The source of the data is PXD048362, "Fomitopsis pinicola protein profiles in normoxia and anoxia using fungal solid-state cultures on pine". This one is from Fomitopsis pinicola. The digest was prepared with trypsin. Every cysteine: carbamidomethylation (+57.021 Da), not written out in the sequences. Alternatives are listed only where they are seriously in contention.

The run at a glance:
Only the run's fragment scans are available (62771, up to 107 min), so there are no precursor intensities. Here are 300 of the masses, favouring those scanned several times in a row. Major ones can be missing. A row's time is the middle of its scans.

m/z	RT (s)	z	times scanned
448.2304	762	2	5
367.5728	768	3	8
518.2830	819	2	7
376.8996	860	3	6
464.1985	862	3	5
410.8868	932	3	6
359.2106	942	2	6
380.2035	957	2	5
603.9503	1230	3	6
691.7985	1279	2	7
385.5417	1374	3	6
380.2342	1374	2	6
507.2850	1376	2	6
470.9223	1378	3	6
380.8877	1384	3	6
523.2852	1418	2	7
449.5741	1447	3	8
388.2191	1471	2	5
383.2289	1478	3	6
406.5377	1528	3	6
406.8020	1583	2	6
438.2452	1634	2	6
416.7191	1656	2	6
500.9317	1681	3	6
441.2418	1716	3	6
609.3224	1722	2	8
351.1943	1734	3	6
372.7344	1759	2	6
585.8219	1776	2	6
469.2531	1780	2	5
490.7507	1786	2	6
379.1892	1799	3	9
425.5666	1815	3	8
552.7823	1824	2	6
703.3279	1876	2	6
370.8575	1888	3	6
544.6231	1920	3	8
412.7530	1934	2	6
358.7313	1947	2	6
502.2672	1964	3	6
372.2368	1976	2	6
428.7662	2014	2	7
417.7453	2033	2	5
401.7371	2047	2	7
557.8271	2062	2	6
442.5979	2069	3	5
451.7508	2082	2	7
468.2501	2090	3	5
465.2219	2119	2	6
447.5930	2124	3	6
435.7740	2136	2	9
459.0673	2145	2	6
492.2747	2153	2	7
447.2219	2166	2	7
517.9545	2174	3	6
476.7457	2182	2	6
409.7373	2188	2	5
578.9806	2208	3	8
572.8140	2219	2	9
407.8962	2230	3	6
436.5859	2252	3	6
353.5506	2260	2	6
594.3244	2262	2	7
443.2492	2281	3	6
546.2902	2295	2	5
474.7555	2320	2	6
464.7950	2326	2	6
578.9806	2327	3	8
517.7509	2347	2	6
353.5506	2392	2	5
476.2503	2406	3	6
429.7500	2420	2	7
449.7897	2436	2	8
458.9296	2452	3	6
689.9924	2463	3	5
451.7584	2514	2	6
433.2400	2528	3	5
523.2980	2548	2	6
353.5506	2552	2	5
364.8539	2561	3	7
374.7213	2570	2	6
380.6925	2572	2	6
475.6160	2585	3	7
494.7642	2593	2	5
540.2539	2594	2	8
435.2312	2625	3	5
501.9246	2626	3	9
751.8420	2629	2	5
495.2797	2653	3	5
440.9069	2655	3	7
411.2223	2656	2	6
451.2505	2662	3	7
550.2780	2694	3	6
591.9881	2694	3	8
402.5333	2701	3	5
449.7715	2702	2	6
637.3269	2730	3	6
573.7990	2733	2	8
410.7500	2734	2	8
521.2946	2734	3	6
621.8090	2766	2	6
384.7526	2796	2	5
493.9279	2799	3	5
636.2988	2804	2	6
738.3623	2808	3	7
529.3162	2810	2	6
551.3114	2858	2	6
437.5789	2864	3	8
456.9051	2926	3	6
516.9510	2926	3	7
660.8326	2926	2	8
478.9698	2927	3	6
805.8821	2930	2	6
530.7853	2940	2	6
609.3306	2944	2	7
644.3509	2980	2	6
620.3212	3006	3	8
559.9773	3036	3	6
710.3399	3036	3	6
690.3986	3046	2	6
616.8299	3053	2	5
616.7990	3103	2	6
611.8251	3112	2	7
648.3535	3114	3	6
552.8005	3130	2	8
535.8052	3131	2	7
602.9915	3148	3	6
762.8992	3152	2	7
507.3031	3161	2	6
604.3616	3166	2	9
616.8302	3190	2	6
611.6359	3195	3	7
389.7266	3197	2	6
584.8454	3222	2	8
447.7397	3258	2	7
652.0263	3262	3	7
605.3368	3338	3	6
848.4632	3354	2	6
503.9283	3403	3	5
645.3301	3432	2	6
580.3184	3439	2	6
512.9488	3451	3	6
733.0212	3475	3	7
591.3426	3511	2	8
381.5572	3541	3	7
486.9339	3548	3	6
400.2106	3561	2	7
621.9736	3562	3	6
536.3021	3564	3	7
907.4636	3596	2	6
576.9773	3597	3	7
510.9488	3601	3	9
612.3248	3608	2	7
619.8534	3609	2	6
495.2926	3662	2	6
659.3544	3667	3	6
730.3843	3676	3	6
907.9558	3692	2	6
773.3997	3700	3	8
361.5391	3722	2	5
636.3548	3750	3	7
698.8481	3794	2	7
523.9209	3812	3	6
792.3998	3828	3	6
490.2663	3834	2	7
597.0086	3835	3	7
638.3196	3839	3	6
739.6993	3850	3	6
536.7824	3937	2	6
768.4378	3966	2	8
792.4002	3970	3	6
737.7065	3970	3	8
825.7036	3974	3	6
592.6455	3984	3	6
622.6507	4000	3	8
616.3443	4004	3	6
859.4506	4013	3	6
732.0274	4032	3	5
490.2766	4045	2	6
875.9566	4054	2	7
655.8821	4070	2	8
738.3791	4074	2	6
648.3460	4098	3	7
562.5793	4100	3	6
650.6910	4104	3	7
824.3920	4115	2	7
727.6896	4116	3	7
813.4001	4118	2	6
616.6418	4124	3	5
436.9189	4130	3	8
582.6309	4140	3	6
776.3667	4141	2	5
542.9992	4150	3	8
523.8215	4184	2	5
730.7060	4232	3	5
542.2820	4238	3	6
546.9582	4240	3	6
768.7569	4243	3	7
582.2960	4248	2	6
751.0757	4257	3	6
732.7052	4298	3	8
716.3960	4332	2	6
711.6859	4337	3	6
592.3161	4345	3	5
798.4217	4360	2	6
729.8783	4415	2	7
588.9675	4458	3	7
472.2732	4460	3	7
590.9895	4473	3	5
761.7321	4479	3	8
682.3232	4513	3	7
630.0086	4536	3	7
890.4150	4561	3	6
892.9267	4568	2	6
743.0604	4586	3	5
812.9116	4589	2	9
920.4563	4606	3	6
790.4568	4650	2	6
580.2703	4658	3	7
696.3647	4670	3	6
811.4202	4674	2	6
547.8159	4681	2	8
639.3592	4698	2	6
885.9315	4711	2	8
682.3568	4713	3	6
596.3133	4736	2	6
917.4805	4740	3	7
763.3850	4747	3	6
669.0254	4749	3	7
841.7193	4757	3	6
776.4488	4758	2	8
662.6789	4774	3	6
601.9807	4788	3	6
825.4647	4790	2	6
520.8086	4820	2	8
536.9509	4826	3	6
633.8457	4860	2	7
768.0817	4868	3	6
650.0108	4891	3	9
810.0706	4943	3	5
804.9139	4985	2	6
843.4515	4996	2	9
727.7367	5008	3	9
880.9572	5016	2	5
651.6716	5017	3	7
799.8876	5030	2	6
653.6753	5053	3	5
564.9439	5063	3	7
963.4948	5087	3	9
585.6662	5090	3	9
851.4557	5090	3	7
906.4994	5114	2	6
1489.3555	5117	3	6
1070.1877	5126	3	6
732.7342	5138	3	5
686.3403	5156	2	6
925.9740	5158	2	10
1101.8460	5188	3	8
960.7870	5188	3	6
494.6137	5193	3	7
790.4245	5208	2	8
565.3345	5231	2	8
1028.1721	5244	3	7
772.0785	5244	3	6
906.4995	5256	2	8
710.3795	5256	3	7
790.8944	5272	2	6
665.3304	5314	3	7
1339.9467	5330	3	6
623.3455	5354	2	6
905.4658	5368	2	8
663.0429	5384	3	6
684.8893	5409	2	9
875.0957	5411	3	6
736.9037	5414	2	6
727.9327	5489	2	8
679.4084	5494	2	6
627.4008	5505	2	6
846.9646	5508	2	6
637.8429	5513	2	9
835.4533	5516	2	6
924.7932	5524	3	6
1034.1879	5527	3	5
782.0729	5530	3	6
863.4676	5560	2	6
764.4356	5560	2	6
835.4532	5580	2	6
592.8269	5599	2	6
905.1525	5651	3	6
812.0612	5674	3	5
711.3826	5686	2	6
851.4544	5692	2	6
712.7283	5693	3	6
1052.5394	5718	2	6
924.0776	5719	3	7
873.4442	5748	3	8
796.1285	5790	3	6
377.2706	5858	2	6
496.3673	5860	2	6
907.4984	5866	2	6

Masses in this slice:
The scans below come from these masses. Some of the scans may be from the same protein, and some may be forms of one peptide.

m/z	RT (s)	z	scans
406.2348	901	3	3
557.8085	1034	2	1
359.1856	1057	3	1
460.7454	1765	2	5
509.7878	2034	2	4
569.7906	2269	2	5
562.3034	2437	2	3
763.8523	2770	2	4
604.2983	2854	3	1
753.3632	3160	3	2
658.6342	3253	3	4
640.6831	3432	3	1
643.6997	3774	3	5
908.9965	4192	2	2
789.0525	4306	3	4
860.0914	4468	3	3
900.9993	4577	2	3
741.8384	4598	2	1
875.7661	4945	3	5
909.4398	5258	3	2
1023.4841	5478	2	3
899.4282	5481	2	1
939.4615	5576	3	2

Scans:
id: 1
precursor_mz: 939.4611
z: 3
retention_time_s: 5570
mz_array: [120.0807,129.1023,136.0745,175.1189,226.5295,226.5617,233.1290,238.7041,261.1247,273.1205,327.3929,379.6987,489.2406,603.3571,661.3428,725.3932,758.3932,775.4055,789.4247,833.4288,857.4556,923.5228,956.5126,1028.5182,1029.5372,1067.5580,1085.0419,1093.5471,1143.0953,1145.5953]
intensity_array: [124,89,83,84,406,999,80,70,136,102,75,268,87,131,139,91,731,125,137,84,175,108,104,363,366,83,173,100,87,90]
Assignment: SANPYVEPFFDSGFLNNKADFAPIR
Assignment confidence: very likely, 90%
Next best: none in contention
Ion assignments: 120.0807 is immonium F; 136.0745 is immonium Y; 175.1189 is y1; 273.1205 is b3; 603.3571 is y5; 775.4055 is y14^2; 789.4247 is y7; 1028.5182 is y18^2; 1145.5953 is y10

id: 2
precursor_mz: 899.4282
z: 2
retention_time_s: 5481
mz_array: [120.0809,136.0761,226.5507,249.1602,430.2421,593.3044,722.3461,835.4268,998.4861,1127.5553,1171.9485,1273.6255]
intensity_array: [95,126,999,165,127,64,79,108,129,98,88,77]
Assignment: YITM[Oxidation]FQYLEYPASR
Assignment confidence: very likely, 90%
Next best: none in contention
Ion assignments: 120.0809 is immonium F; 136.0761 is immonium Y; 249.1602 is a2; 430.2421 is y4; 593.3044 is y5; 722.3461 is y6; 835.4268 is y7; 998.4861 is y8; 1273.6255 is y10

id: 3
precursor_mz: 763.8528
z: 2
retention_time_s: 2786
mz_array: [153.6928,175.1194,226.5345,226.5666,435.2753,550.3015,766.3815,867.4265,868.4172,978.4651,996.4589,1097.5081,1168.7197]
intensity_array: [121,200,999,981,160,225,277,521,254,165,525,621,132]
Assignment: VSNETETTDDFLR
Assignment confidence: near certain, 99%
Next best: none in contention
Ion assignments: 175.1194 is y1; 435.2753 is y3; 550.3015 is y4; 766.3815 is y6; 867.4265 is y7; 978.4651 is y8-H2O; 996.4589 is y8; 1097.5081 is y9

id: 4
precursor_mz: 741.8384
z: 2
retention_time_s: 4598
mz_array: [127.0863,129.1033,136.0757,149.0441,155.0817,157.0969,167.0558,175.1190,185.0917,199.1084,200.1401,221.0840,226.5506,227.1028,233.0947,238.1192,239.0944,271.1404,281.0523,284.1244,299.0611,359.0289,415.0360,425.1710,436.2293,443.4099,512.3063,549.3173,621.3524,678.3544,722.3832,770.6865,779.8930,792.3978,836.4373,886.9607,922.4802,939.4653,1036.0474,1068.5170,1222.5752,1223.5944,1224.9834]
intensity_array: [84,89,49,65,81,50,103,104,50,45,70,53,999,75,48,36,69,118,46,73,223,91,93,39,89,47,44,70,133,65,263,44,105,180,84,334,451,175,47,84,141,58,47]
Assignment: EMGPEFNELFNR
Assignment confidence: near certain, 99%
Next best: none in contention
Ion assignments: 175.1190 is y1; 233.0947 is a2; 436.2293 is y3; 549.3173 is y4; 678.3544 is y5; 792.3978 is y6; 939.4653 is y7; 1068.5170 is y8; 1222.5752 is y10

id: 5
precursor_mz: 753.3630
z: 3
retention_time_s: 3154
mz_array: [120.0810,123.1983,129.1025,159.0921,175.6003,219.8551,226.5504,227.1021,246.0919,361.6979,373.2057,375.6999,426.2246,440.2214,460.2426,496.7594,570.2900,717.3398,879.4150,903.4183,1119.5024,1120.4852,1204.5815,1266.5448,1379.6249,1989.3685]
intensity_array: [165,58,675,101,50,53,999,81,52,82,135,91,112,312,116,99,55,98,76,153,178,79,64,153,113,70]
Assignment: GVKEAQHELFSEWEQSPEK
Assignment confidence: very likely, 90%
Next best: none in contention
Ion assignments: 120.0810 is immonium F; 129.1025 is a2; 159.0921 is immonium W; 227.1021 is int. PE; 373.2057 is y3; 375.6999 is b7^2; 440.2214 is b8^2; 460.2426 is y4; 496.7594 is b9^2; 570.2900 is b10^2; 717.3398 is y6; 879.4150 is b8; 903.4183 is y7; 1119.5024 is y9; 1266.5448 is y10; 1379.6249 is y11

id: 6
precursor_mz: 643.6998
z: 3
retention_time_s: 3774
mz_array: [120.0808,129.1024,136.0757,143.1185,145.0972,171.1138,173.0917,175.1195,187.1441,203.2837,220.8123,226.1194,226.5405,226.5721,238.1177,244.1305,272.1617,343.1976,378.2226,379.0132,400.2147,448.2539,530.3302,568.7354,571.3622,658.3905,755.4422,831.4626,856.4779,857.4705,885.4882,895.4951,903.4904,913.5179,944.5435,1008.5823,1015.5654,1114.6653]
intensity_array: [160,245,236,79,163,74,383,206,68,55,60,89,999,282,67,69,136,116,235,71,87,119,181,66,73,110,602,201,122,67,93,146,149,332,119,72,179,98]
Assignment: KMVVLSSGTLGTPQILER
Assignment confidence: toss-up, 45%
Next best: KMVVISSGTLGTPQILER - toss-up, 45%
Ion assignments under the best match: 175.1195 is y1; 272.1617 is int. GTL; 378.2226 is y6^2; 400.2147 is y3-NH3; 448.2539 is y8-H2O^2; 530.3302 is y4; 571.3622 is b5; 658.3905 is b6; 755.4422 is y6; 856.4779 is y7; 885.4882 is b9-H2O; 895.4951 is y8-H2O; 903.4904 is b9; 913.5179 is y8; 1008.5823 is y9-H2O

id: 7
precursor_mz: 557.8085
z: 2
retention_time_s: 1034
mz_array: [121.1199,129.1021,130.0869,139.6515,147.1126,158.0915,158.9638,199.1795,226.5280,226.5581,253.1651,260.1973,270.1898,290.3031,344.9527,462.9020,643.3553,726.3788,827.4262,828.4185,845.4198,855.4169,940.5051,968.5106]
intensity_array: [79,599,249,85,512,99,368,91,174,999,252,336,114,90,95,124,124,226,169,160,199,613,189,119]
Assignment: IRPTEEELK
Assignment confidence: very likely, 85%
Next best: something unlisted - long shot, 15%
Ion assignments: 129.1021 is y1-H2O; 130.0869 is y1-NH3; 147.1126 is y1; 253.1651 is b2-NH3; 260.1973 is y2; 270.1898 is b2; 726.3788 is b6; 827.4262 is y7-H2O; 845.4198 is y7; 855.4169 is b7; 940.5051 is a8; 968.5106 is b8

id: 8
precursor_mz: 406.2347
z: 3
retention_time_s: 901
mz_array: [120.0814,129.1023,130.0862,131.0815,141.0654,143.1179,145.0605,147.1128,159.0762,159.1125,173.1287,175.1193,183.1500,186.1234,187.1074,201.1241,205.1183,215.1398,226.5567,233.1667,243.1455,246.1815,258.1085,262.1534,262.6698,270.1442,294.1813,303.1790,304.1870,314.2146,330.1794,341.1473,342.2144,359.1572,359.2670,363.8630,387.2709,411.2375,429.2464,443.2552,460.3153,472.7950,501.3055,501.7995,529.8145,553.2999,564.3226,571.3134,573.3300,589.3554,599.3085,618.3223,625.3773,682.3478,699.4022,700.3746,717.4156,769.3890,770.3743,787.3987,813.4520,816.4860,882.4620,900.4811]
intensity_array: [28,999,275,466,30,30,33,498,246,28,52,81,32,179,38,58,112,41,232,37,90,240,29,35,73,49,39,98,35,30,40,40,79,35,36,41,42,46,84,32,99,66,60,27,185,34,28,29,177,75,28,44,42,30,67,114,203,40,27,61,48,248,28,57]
Assignment: ASGGKVQETIVK
Assignment confidence: near certain, 99%
Next best: none in contention
Ion assignments: 129.1023 is y1-H2O; 130.0862 is y1-NH3; 131.0815 is a2; 141.0654 is b2-H2O; 145.0605 is int. SG; 147.1128 is y1; 159.0762 is b2; 186.1234 is int. GK; 215.1398 is int. TI; 243.1455 is int. GGK; 246.1815 is y2; 258.1085 is int. QE; 330.1794 is int. SGGK; 341.1473 is int. QET-H2O; 342.2144 is int. GGKV; 359.1572 is int. QET; 359.2670 is y3; 460.3153 is y4; 472.7950 is y8^2; 501.3055 is y9^2; 529.8145 is y10^2; 564.3226 is y11-H2O^2; 573.3300 is y11^2; 589.3554 is y5; 699.4022 is y6-H2O; 717.4156 is y6; 816.4860 is y7

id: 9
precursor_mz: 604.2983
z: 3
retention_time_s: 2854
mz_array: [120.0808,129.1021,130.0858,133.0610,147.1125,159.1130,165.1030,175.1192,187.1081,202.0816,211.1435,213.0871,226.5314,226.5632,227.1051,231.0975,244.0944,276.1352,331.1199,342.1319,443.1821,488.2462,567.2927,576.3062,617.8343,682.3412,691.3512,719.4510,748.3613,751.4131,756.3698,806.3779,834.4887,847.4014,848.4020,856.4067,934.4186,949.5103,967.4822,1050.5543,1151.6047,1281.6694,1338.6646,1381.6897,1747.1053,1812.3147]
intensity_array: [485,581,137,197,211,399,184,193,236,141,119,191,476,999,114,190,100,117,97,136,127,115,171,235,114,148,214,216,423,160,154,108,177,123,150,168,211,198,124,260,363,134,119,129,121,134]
Against scan 3, this peptide measures about 284.18 Da heavier. Shifted by that mass: scan 3's y3 to 719.4510 (y6 here), y4 to 834.4887 (y7 here), y6 to 1050.5543 (y9 here), y7 to 1151.6047 (y10 here), y9 to 1381.6897 (y12 here).
Assignment: VSNETETTDDFLRGVK
Assignment confidence: near certain, 99%
Next best: none in contention
Ion assignments: 120.0808 is immonium F; 129.1021 is y1-H2O; 130.0858 is y1-NH3; 147.1125 is y1; 159.1130 is a2; 187.1081 is b2; 567.2927 is y10-H2O^2; 576.3062 is y10^2; 682.3412 is y12-H2O^2; 691.3512 is y12^2; 719.4510 is y6; 834.4887 is y7; 847.4014 is y15-H2O^2; 856.4067 is y15^2; 949.5103 is y8; 1050.5543 is y9; 1151.6047 is y10; 1381.6897 is y12

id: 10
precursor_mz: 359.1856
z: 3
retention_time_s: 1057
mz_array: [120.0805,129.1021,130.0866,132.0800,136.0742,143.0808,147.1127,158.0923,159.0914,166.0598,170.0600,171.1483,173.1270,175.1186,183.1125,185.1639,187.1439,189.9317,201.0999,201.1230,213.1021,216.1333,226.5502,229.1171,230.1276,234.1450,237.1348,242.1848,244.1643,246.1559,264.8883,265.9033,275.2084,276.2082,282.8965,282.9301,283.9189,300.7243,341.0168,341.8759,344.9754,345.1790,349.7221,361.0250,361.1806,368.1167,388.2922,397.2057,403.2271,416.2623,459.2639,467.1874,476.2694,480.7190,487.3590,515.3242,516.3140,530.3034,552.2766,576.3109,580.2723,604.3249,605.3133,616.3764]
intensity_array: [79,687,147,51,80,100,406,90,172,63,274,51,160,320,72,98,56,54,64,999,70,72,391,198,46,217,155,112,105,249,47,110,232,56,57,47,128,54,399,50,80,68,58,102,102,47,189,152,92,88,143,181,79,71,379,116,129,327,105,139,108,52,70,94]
Assignment: VHDDIVYSK
Assignment confidence: near certain, 99%
Next best: none in contention
Ion assignments: 129.1021 is y1-H2O; 130.0866 is y1-NH3; 136.0742 is immonium Y; 147.1127 is y1; 216.1333 is y2-H2O; 234.1450 is y2; 237.1348 is b2; 397.2057 is y3; 467.1874 is b4; 552.2766 is a5; 580.2723 is b5

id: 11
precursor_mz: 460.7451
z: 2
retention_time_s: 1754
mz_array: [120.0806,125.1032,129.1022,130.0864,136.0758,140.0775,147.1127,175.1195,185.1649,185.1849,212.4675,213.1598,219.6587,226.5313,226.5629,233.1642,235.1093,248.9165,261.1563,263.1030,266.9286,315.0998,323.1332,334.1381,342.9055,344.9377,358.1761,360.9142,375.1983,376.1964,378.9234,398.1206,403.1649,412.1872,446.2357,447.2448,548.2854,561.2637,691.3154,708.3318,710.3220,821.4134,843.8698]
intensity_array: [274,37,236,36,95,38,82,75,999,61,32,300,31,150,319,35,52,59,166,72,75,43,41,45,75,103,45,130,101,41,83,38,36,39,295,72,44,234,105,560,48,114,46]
Assignment: VLFDANNK
Assignment confidence: near certain, 99%
Next best: none in contention
Ion assignments: 120.0806 is immonium F; 129.1022 is y1-H2O; 130.0864 is y1-NH3; 147.1127 is y1; 185.1649 is a2; 213.1598 is b2; 235.1093 is int. FD-CO; 261.1563 is y2; 263.1030 is int. FD; 334.1381 is int. FDA; 358.1761 is y3-NH3; 375.1983 is y3; 446.2357 is y4; 561.2637 is y5; 708.3318 is y6; 821.4134 is y7

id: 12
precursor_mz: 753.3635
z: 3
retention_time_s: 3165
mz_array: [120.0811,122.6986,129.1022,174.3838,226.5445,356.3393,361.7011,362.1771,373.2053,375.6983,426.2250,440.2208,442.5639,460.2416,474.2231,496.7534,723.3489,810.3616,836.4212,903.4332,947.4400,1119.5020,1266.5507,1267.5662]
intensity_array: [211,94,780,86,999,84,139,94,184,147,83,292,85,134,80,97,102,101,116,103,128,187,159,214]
Same precursor as scan 5 and at about the same time. Shared peaks include that scan's b7^2, b8^2, b9^2, y3, y4, y7, y9 and y10.
Assignment: GVKEAQHELFSEWEQSPEK
Assignment confidence: very likely, 90%
Next best: none in contention
Ion assignments: 120.0811 is immonium F; 129.1022 is a2; 373.2053 is y3; 375.6983 is b7^2; 440.2208 is b8^2; 460.2416 is y4; 496.7534 is b9^2; 903.4332 is y7; 1119.5020 is y9; 1266.5507 is y10

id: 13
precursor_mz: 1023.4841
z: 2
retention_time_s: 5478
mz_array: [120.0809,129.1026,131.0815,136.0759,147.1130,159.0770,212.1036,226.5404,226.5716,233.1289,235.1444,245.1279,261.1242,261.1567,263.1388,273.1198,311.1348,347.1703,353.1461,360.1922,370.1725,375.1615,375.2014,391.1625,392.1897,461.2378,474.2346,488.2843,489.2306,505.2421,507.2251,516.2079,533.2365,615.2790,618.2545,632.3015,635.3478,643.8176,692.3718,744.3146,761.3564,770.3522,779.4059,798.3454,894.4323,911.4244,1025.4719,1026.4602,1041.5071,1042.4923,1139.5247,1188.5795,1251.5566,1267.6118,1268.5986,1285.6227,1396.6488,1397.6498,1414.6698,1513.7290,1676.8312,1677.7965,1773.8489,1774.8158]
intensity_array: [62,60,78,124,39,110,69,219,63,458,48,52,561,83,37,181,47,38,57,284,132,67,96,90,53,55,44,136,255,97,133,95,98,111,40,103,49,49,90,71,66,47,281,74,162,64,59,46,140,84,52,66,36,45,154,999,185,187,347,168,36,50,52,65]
Assignment: SANPYVEPFFDSGFLNNK
Assignment confidence: near certain, 99%
Next best: none in contention
Ion assignments: 120.0809 is immonium F; 129.1026 is y1-H2O; 131.0815 is a2; 136.0759 is immonium Y; 147.1130 is y1; 159.0770 is b2; 212.1036 is int. NP; 233.1289 is int. PY-CO; 235.1444 is int. YV-CO; 245.1279 is a3; 261.1242 is int. PY; 261.1567 is y2; 263.1388 is int. YV; 273.1198 is b3; 353.1461 is b4-NH3; 360.1922 is int. PYV; 370.1725 is b4; 375.2014 is y3; 474.2346 is int. NPYV; 488.2843 is y4; 505.2421 is a5; 507.2251 is int. PFFD; 516.2079 is b5-NH3; 533.2365 is b5; 615.2790 is b6-NH3; 632.3015 is b6; 635.3478 is y5; 692.3718 is y6; 744.3146 is b7-NH3; 761.3564 is b7; 779.4059 is y7; 894.4323 is y8; 1041.5071 is y9; 1188.5795 is y10; 1267.6118 is y11-H2O; 1268.5986 is y11-NH3; 1285.6227 is y11; 1396.6488 is y12-H2O; 1397.6498 is y12-NH3; 1414.6698 is y12; 1513.7290 is y13; 1773.8489 is y15

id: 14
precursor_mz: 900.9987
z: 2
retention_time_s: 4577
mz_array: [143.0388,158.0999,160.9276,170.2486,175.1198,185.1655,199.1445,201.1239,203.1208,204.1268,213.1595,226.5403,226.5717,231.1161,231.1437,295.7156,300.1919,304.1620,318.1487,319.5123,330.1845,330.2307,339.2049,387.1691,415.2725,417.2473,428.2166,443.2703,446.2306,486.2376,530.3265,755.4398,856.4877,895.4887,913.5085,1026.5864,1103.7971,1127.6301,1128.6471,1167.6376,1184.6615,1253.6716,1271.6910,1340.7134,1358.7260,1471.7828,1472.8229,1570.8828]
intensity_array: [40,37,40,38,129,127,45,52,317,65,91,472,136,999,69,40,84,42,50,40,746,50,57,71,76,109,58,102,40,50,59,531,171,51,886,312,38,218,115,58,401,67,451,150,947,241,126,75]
Assignment: MVVLSSGTLGTPQILER
Assignment confidence: toss-up, 50%
Next best: MVVISSGTLGTPQILER - toss-up, 50%
Ion assignments under the best match: 175.1198 is y1; 185.1655 is int. VL-CO; 199.1445 is int. VV; 201.1239 is int. LS; 203.1208 is a2; 213.1595 is int. VL; 231.1161 is b2; 300.1919 is int. VLS; 304.1620 is y2; 330.1845 is b3; 339.2049 is int. PQI; 415.2725 is a4; 417.2473 is y3; 443.2703 is b4; 530.3265 is y4; 755.4398 is y6; 856.4877 is y7; 895.4887 is y8-H2O; 913.5085 is y8; 1026.5864 is y9; 1127.6301 is y10; 1167.6376 is y11-NH3; 1184.6615 is y11; 1253.6716 is b13-H2O; 1340.7134 is y13-H2O; 1358.7260 is y13; 1471.7828 is y14; 1570.8828 is y15

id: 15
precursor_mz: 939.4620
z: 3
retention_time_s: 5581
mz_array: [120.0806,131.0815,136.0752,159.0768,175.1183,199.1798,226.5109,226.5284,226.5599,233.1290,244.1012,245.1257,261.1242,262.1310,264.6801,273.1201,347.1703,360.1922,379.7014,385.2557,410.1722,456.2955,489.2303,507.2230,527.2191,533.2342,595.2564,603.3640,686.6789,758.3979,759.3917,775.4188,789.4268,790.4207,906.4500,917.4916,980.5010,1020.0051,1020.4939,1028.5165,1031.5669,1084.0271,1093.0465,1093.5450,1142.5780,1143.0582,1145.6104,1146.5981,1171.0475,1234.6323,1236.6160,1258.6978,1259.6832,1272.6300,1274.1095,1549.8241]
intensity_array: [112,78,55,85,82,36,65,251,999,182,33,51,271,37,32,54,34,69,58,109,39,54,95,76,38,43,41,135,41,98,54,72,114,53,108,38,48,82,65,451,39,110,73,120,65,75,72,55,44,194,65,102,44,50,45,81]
The same precursor as scan 1 and at about the same time. Shared peaks include scan 1's b3, y1, y5, y7, y10, y14^2 and y18^2.
Assignment: SANPYVEPFFDSGFLNNKADFAPIR
Assignment confidence: near certain, 99%
Next best: none in contention
Ion assignments: 120.0806 is immonium F; 131.0815 is a2; 136.0752 is immonium Y; 159.0768 is b2; 175.1183 is y1; 233.1290 is int. PY-CO; 245.1257 is a3; 261.1242 is int. PY; 273.1201 is b3; 360.1922 is int. PYV; 385.2557 is y3; 410.1722 is int. FFD; 456.2955 is y4; 507.2230 is int. PFFD; 533.2342 is b5; 603.3640 is y5; 775.4188 is y14^2; 789.4268 is y7; 906.4500 is y16^2; 1020.0051 is y18-NH3^2; 1028.5165 is y18^2; 1031.5669 is y9; 1084.0271 is y19-H2O^2; 1093.0465 is y19^2; 1093.5450 is y19^2 13C; 1142.5780 is y20^2; 1145.6104 is y10; 1258.6978 is y11; 1272.6300 is y22^2; 1549.8241 is y14

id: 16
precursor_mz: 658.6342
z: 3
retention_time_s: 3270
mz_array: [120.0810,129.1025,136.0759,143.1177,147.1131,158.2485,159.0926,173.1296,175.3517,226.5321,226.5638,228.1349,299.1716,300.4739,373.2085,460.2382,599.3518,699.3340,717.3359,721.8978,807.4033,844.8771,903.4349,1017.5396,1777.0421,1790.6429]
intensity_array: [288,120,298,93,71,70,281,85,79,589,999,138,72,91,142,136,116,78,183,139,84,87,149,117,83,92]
Compared with scan 5, this peptide measures about 284.19 Da lighter. The peaks in common include scan 5's y3, y4, y6 and y7.
Assignment: EAQHELFSEWEQSPEK
Assignment confidence: very likely, 90%
Next best: none in contention
Ion assignments: 120.0810 is immonium F; 129.1025 is y1-H2O; 147.1131 is y1; 159.0926 is immonium W; 373.2085 is y3; 460.2382 is y4; 699.3340 is y6-H2O; 717.3359 is y6; 903.4349 is y7

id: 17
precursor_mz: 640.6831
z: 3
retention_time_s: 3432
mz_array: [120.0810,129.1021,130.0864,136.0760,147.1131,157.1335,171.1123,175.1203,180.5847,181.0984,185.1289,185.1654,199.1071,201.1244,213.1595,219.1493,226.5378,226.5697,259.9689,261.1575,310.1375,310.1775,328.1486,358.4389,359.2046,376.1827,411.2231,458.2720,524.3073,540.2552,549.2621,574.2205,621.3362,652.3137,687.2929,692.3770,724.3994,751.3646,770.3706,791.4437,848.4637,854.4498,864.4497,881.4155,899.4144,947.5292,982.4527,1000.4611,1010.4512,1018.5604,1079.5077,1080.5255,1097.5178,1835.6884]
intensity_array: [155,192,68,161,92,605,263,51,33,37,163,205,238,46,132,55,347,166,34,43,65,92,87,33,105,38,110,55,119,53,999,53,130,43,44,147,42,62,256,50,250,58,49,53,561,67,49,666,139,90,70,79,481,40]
Assignment: VLFDANNKAVGVAYVPSR
Assignment confidence: near certain, 99%
Next best: none in contention
Ion assignments: 120.0810 is immonium F; 136.0760 is immonium Y; 175.1203 is y1; 185.1654 is a2; 213.1595 is b2; 359.2046 is y3; 458.2720 is y4; 621.3362 is y5; 692.3770 is y6; 791.4437 is y7; 848.4637 is y8; 854.4498 is y16^2; 864.4497 is b17-H2O^2; 947.5292 is y9; 1018.5604 is y10
Apparently also in the isolation window: AIPTEMDLTYK (2+, m/z 641.32): 147.1131 is y1; 185.1289 is b2; 310.1775 is y2; 411.2231 is y3; 524.3073 is y4; 899.4144 is y7; 1000.4611 is y8; 1097.5178 is y9

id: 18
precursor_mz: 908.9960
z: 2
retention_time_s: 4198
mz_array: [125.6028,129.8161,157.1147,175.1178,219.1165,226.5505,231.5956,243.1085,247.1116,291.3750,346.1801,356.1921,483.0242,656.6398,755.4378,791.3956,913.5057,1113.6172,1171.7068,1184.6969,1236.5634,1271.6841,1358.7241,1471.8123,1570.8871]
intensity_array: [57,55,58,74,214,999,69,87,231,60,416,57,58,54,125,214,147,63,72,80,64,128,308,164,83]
Assignment: M[Oxidation]VVLSSGTLGTPQILER
Assignment confidence: toss-up, 50%
Next best: M[Oxidation]VVISSGTLGTPQILER - toss-up, 50%
Ion assignments under the best match: 175.1178 is y1; 219.1165 is a2; 247.1116 is b2; 346.1801 is b3; 755.4378 is y6; 791.3956 is b8; 913.5057 is y8; 1271.6841 is y12; 1358.7241 is y13; 1471.8123 is y14; 1570.8871 is y15

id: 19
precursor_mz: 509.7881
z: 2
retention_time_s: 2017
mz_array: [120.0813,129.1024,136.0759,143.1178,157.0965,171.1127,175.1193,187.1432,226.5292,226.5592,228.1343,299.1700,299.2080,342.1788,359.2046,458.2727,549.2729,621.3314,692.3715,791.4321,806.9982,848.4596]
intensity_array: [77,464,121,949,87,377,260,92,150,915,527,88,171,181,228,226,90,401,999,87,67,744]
Relative to scan 17, this peptide measures about 901.47 Da lighter. Recurring here: that scan's y1, y3, y4, y5, y6, y7 and y8.
Assignment: AVGVAYVPSR
Assignment confidence: near certain, 99%
Next best: none in contention
Ion assignments: 129.1024 is int. VG-CO; 136.0759 is immonium Y; 143.1178 is a2; 157.0965 is int. VG; 171.1127 is b2; 175.1193 is y1; 228.1343 is b3; 342.1788 is y3-NH3; 359.2046 is y3; 458.2727 is y4; 621.3314 is y5; 692.3715 is y6; 791.4321 is y7; 848.4596 is y8

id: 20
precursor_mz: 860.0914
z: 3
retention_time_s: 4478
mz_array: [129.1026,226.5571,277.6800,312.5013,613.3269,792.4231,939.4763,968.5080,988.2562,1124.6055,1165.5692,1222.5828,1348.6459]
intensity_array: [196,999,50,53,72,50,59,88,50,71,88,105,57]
Assignment: IRPTEEELKEMGPEFNELFNR
Assignment confidence: very likely, 90%
Next best: none in contention
Ion assignments: 613.3269 is b10^2; 939.4763 is y7; 968.5080 is b8; 1165.5692 is y9; 1222.5828 is y10

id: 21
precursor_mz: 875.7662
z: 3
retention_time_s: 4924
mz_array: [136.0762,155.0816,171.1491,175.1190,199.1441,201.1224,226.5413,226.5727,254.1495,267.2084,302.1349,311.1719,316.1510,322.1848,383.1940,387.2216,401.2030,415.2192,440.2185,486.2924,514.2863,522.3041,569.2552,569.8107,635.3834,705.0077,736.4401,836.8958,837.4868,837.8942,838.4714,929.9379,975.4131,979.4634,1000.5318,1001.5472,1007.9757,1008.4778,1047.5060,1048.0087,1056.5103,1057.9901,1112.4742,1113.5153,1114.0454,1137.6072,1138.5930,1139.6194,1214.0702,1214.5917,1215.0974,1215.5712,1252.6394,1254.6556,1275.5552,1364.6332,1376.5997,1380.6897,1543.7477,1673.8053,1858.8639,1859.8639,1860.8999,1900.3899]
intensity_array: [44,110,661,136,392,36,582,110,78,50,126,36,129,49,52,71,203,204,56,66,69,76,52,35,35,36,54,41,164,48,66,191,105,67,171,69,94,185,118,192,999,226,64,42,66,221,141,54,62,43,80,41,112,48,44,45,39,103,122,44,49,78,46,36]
Assignment: VVSDLPGVGEEYQDHYTTLSLFR
Assignment confidence: near certain, 99%
Next best: none in contention
Ion assignments: 136.0762 is immonium Y; 155.0816 is int. PG; 171.1491 is a2; 175.1190 is y1; 199.1441 is b2; 201.1224 is int. LS; 254.1495 is int. PGV; 302.1349 is int. VSD; 311.1719 is int. PGVG; 316.1510 is int. SDL; 322.1848 is y2; 383.1940 is b4-H2O; 401.2030 is b4; 415.2192 is int. VSDL; 486.2924 is a5; 514.2863 is b5; 522.3041 is y4; 569.2552 is int. PGVGEE; 635.3834 is y5; 736.4401 is y6; 836.8958 is y13^2; 837.4868 is y7; 929.9379 is y15^2; 979.4634 is y16^2; 1000.5318 is y8; 1007.9757 is y17^2; 1008.4778 is y17^2 13C; 1047.5060 is y18-H2O^2; 1048.0087 is y18-NH3^2; 1056.5103 is y18^2; 1137.6072 is y9; 1214.0702 is y21^2; 1252.6394 is y10; 1380.6897 is y11; 1543.7477 is y12; 1858.8639 is y15; 1859.8639 is y15 13C

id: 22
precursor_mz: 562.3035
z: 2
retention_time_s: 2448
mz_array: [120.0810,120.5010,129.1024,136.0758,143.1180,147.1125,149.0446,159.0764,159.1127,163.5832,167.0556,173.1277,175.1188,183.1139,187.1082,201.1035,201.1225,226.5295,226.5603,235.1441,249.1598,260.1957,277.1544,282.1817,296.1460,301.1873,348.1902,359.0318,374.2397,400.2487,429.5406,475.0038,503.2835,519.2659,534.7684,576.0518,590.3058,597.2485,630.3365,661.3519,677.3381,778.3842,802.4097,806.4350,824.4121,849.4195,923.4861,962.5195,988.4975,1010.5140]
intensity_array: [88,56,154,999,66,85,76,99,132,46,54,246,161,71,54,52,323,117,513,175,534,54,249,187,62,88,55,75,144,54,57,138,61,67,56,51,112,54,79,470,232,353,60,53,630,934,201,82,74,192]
Assignment: LSVYGTENLK
Assignment confidence: near certain, 99%
Next best: none in contention
Ion assignments: 129.1024 is y1-H2O; 136.0758 is immonium Y; 147.1125 is y1; 159.0764 is int. GT; 159.1127 is int. SV-CO; 173.1277 is a2; 183.1139 is b2-H2O; 187.1082 is int. SV; 201.1225 is b2; 260.1957 is y2; 282.1817 is b3-H2O; 374.2397 is y3; 503.2835 is y4; 661.3519 is y6; 824.4121 is y7; 923.4861 is y8; 1010.5140 is y9
Apparently also in the isolation window: YLATSASAWR (2+, m/z 563.29): 175.1188 is y1; 277.1544 is b2; 348.1902 is b3; 519.2659 is y4; 590.3058 is y5; 677.3381 is y6; 778.3842 is y7; 849.4195 is y8

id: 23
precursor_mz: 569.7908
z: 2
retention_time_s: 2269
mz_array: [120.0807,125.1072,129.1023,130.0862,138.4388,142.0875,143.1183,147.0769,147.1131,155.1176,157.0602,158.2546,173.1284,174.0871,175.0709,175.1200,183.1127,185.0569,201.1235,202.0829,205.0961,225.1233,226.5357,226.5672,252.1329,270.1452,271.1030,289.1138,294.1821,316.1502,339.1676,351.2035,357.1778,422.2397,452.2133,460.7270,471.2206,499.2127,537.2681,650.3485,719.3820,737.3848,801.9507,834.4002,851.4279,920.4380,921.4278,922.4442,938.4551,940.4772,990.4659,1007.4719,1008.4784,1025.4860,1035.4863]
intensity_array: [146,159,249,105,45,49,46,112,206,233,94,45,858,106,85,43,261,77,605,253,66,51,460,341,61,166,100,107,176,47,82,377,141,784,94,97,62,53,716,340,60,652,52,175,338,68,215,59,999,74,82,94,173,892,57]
Assignment: LSSNSIDAGFK
Assignment confidence: near certain, 99%
Next best: none in contention
Ion assignments: 120.0807 is immonium F; 129.1023 is y1-H2O; 130.0862 is y1-NH3; 147.0769 is int. SS-CO; 147.1131 is y1; 157.0602 is int. SS-H2O; 173.1284 is a2; 174.0871 is int. SN-CO; 175.0709 is int. SS; 183.1127 is b2-H2O; 201.1235 is b2; 202.0829 is int. SN; 205.0961 is int. GF; 270.1452 is b3-H2O; 271.1030 is int. SSN-H2O; 289.1138 is int. SSN; 294.1821 is y2; 316.1502 is int. SID; 351.2035 is y3; 357.1778 is int. IDAG; 422.2397 is y4; 460.7270 is y9-H2O^2; 471.2206 is b5-H2O; 537.2681 is y5; 650.3485 is y6; 737.3848 is y7; 834.4002 is y8-NH3; 851.4279 is y8; 921.4278 is y9-NH3; 938.4551 is y9; 1007.4719 is y10-H2O; 1025.4860 is y10

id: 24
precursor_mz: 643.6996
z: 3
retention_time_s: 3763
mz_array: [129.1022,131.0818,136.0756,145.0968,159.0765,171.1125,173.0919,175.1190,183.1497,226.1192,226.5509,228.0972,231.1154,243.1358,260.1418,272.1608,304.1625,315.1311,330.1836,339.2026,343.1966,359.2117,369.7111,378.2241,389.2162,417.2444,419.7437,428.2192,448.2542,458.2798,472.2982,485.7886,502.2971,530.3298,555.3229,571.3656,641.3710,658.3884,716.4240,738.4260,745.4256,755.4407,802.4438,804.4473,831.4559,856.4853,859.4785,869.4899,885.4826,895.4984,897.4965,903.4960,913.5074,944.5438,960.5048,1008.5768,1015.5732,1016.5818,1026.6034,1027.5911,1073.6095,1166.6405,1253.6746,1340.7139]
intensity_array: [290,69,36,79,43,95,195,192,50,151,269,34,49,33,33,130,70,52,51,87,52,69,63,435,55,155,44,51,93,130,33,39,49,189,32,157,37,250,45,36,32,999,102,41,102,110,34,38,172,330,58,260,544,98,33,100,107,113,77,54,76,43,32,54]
Assignment: KMVVLSSGTLGTPQILER
Assignment confidence: toss-up, 50%
Next best: KMVVISSGTLGTPQILER - toss-up, 50%
Ion assignments under the best match: 131.0818 is int. GT-CO; 159.0765 is int. GT; 171.1125 is int. LG; 175.1190 is y1; 226.1192 is int. PQ; 231.1154 is int. MV; 243.1358 is int. LE; 260.1418 is b2; 272.1608 is int. GTL; 304.1625 is y2; 330.1836 is int. MVV; 339.2026 is int. PQI; 359.2117 is b3; 369.7111 is y6-NH3^2; 378.2241 is y6^2; 417.2444 is y3; 419.7437 is y7-H2O^2; 448.2542 is y8-H2O^2; 458.2798 is b4; 530.3298 is y4; 555.3229 is y10-H2O^2; 571.3656 is b5; 641.3710 is b6-NH3; 658.3884 is b6; 738.4260 is y6-NH3; 745.4256 is b7; 755.4407 is y6; 802.4438 is b8; 856.4853 is y7; 869.4899 is b17-NH3^2; 885.4826 is b9-H2O; 895.4984 is y8-H2O; 903.4960 is b9; 913.5074 is y8; 1008.5768 is y9-H2O; 1016.5818 is b10; 1026.6034 is y9; 1073.6095 is b11; 1166.6405 is y11-H2O; 1253.6746 is b13-H2O; 1340.7139 is y13-H2O

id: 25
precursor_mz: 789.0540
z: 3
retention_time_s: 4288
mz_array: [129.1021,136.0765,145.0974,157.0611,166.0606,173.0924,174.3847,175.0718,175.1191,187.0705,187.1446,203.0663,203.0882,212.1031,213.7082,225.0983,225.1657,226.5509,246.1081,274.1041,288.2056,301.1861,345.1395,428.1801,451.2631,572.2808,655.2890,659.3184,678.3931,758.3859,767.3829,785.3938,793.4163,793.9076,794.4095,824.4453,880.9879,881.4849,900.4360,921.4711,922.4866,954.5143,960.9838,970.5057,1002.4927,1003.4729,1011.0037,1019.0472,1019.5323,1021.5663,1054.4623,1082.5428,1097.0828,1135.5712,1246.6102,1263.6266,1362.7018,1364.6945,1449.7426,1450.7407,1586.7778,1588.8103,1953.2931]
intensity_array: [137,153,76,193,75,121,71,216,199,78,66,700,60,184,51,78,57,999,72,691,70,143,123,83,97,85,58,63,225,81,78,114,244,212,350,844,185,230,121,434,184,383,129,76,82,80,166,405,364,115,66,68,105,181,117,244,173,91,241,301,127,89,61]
Assignment: SDAATAYVHSVQDVQDNLYLR
Assignment confidence: near certain, 99%
Next best: none in contention
Ion assignments: 136.0765 is immonium Y; 145.0974 is int. AT-CO; 173.0924 is int. AT; 175.0718 is a2; 175.1191 is y1; 187.0705 is int. DA; 203.0663 is b2; 225.0983 is int. HS; 246.1081 is a3; 274.1041 is b3; 288.2056 is y2; 345.1395 is b4; 428.1801 is b5-H2O; 451.2631 is y3; 678.3931 is y5; 785.3938 is y13-NH3^2; 793.4163 is y6; 793.9076 is y13^2; 794.4095 is y13^2 13C; 921.4711 is y7; 1002.4927 is y17-NH3^2; 1011.0037 is y17^2; 1135.5712 is y9; 1246.6102 is y10-NH3; 1263.6266 is y10; 1362.7018 is y11; 1449.7426 is y12; 1450.7407 is y12 13C; 1586.7778 is y13

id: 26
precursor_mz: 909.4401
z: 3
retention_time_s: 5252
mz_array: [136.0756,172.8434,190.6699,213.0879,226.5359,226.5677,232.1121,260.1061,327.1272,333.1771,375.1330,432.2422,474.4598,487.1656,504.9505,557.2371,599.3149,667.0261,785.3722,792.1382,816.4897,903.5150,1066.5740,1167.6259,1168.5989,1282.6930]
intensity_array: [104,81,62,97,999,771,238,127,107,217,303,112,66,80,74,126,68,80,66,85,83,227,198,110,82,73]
Assignment: CVDLSICPDNLGTNTYSSALLVGEK
Assignment confidence: very likely, 90%
Next best: none in contention
Ion assignments: 136.0756 is immonium Y; 232.1121 is a2; 260.1061 is b2; 327.1272 is int. PDN; 333.1771 is y3; 375.1330 is b3; 432.2422 is y4; 557.2371 is b5-H2O; 816.4897 is y8; 903.5150 is y9; 1066.5740 is y10; 1167.6259 is y11

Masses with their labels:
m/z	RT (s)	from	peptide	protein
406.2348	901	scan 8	ASGGKVQETIVK	Glucose-methanol-choline oxidoreductase N-terminal domain-containing protein (S8FNA5)
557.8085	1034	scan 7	IRPTEEELK	Glucose-methanol-choline oxidoreductase N-terminal domain-containing protein (S8FNA5)
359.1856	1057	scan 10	VHDDIVYSK	Glucose-methanol-choline oxidoreductase N-terminal domain-containing protein (S8FNA5)
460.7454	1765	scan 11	VLFDANNK	Glucose-methanol-choline oxidoreductase N-terminal domain-containing protein (S8FNA5)
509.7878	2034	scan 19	AVGVAYVPSR	Glucose-methanol-choline oxidoreductase N-terminal domain-containing protein (S8FNA5)
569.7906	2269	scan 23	LSSNSIDAGFK	Glucose-methanol-choline oxidoreductase N-terminal domain-containing protein (S8FNA5)
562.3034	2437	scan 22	LSVYGTENLK	Glucose-methanol-choline oxidoreductase N-terminal domain-containing protein (S8FNA5)
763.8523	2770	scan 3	VSNETETTDDFLR	Glucose-methanol-choline oxidoreductase N-terminal domain-containing protein (S8FNA5)
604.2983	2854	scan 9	VSNETETTDDFLRGVK	Glucose-methanol-choline oxidoreductase N-terminal domain-containing protein (S8FNA5)
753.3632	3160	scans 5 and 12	GVKEAQHELFSEWEQSPEK	Glucose-methanol-choline oxidoreductase N-terminal domain-containing protein (S8FNA5)
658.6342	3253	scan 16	EAQHELFSEWEQSPEK	Glucose-methanol-choline oxidoreductase N-terminal domain-containing protein (S8FNA5)
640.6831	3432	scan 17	VLFDANNKAVGVAYVPSR	Glucose-methanol-choline oxidoreductase N-terminal domain-containing protein (S8FNA5)
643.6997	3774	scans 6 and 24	KMVVLSSGTLGTPQILER (I or L uncertain)	Glucose-methanol-choline oxidoreductase N-terminal domain-containing protein (S8FNA5)
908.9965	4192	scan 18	M[Oxidation]VVLSSGTLGTPQILER (I or L uncertain)	Glucose-methanol-choline oxidoreductase N-terminal domain-containing protein (S8FNA5)
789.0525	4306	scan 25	SDAATAYVHSVQDVQDNLYLR	Glucose-methanol-choline oxidoreductase N-terminal domain-containing protein (S8FNA5)
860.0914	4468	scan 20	IRPTEEELKEMGPEFNELFNR	Glucose-methanol-choline oxidoreductase N-terminal domain-containing protein (S8FNA5)
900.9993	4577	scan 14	MVVLSSGTLGTPQILER (I or L uncertain)	Glucose-methanol-choline oxidoreductase N-terminal domain-containing protein (S8FNA5)
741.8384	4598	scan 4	EMGPEFNELFNR	Glucose-methanol-choline oxidoreductase N-terminal domain-containing protein (S8FNA5)
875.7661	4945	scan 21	VVSDLPGVGEEYQDHYTTLSLFR	Glucose-methanol-choline oxidoreductase N-terminal domain-containing protein (S8FNA5)
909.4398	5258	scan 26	CVDLSICPDNLGTNTYSSALLVGEK	Glucose-methanol-choline oxidoreductase N-terminal domain-containing protein (S8FNA5)
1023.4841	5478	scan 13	SANPYVEPFFDSGFLNNK	Glucose-methanol-choline oxidoreductase N-terminal domain-containing protein (S8FNA5)
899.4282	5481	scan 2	YITM[Oxidation]FQYLEYPASR	Glucose-methanol-choline oxidoreductase N-terminal domain-containing protein (S8FNA5)
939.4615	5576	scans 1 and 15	SANPYVEPFFDSGFLNNKADFAPIR	Glucose-methanol-choline oxidoreductase N-terminal domain-containing protein (S8FNA5)

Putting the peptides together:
- Scans 1, 2, 3, 4, 5, 6, 7, 8, 9, 10, 11, 12, 13, 14, 15, 16, 17, 18, 19, 20, 21, 22, 23, 24, 25 and 26: 22 peptides of Glucose-methanol-choline oxidoreductase N-terminal domain-containing protein (FOMPIDRAFT_1030775, S8FNA5, Fomitopsis schrenkii). These scans cover residues 203-223, 231-248, 251-262, 265-282, 298-352, 355-386, 417-430, 437-461, 533-541 and 580-614 of its 649 residues.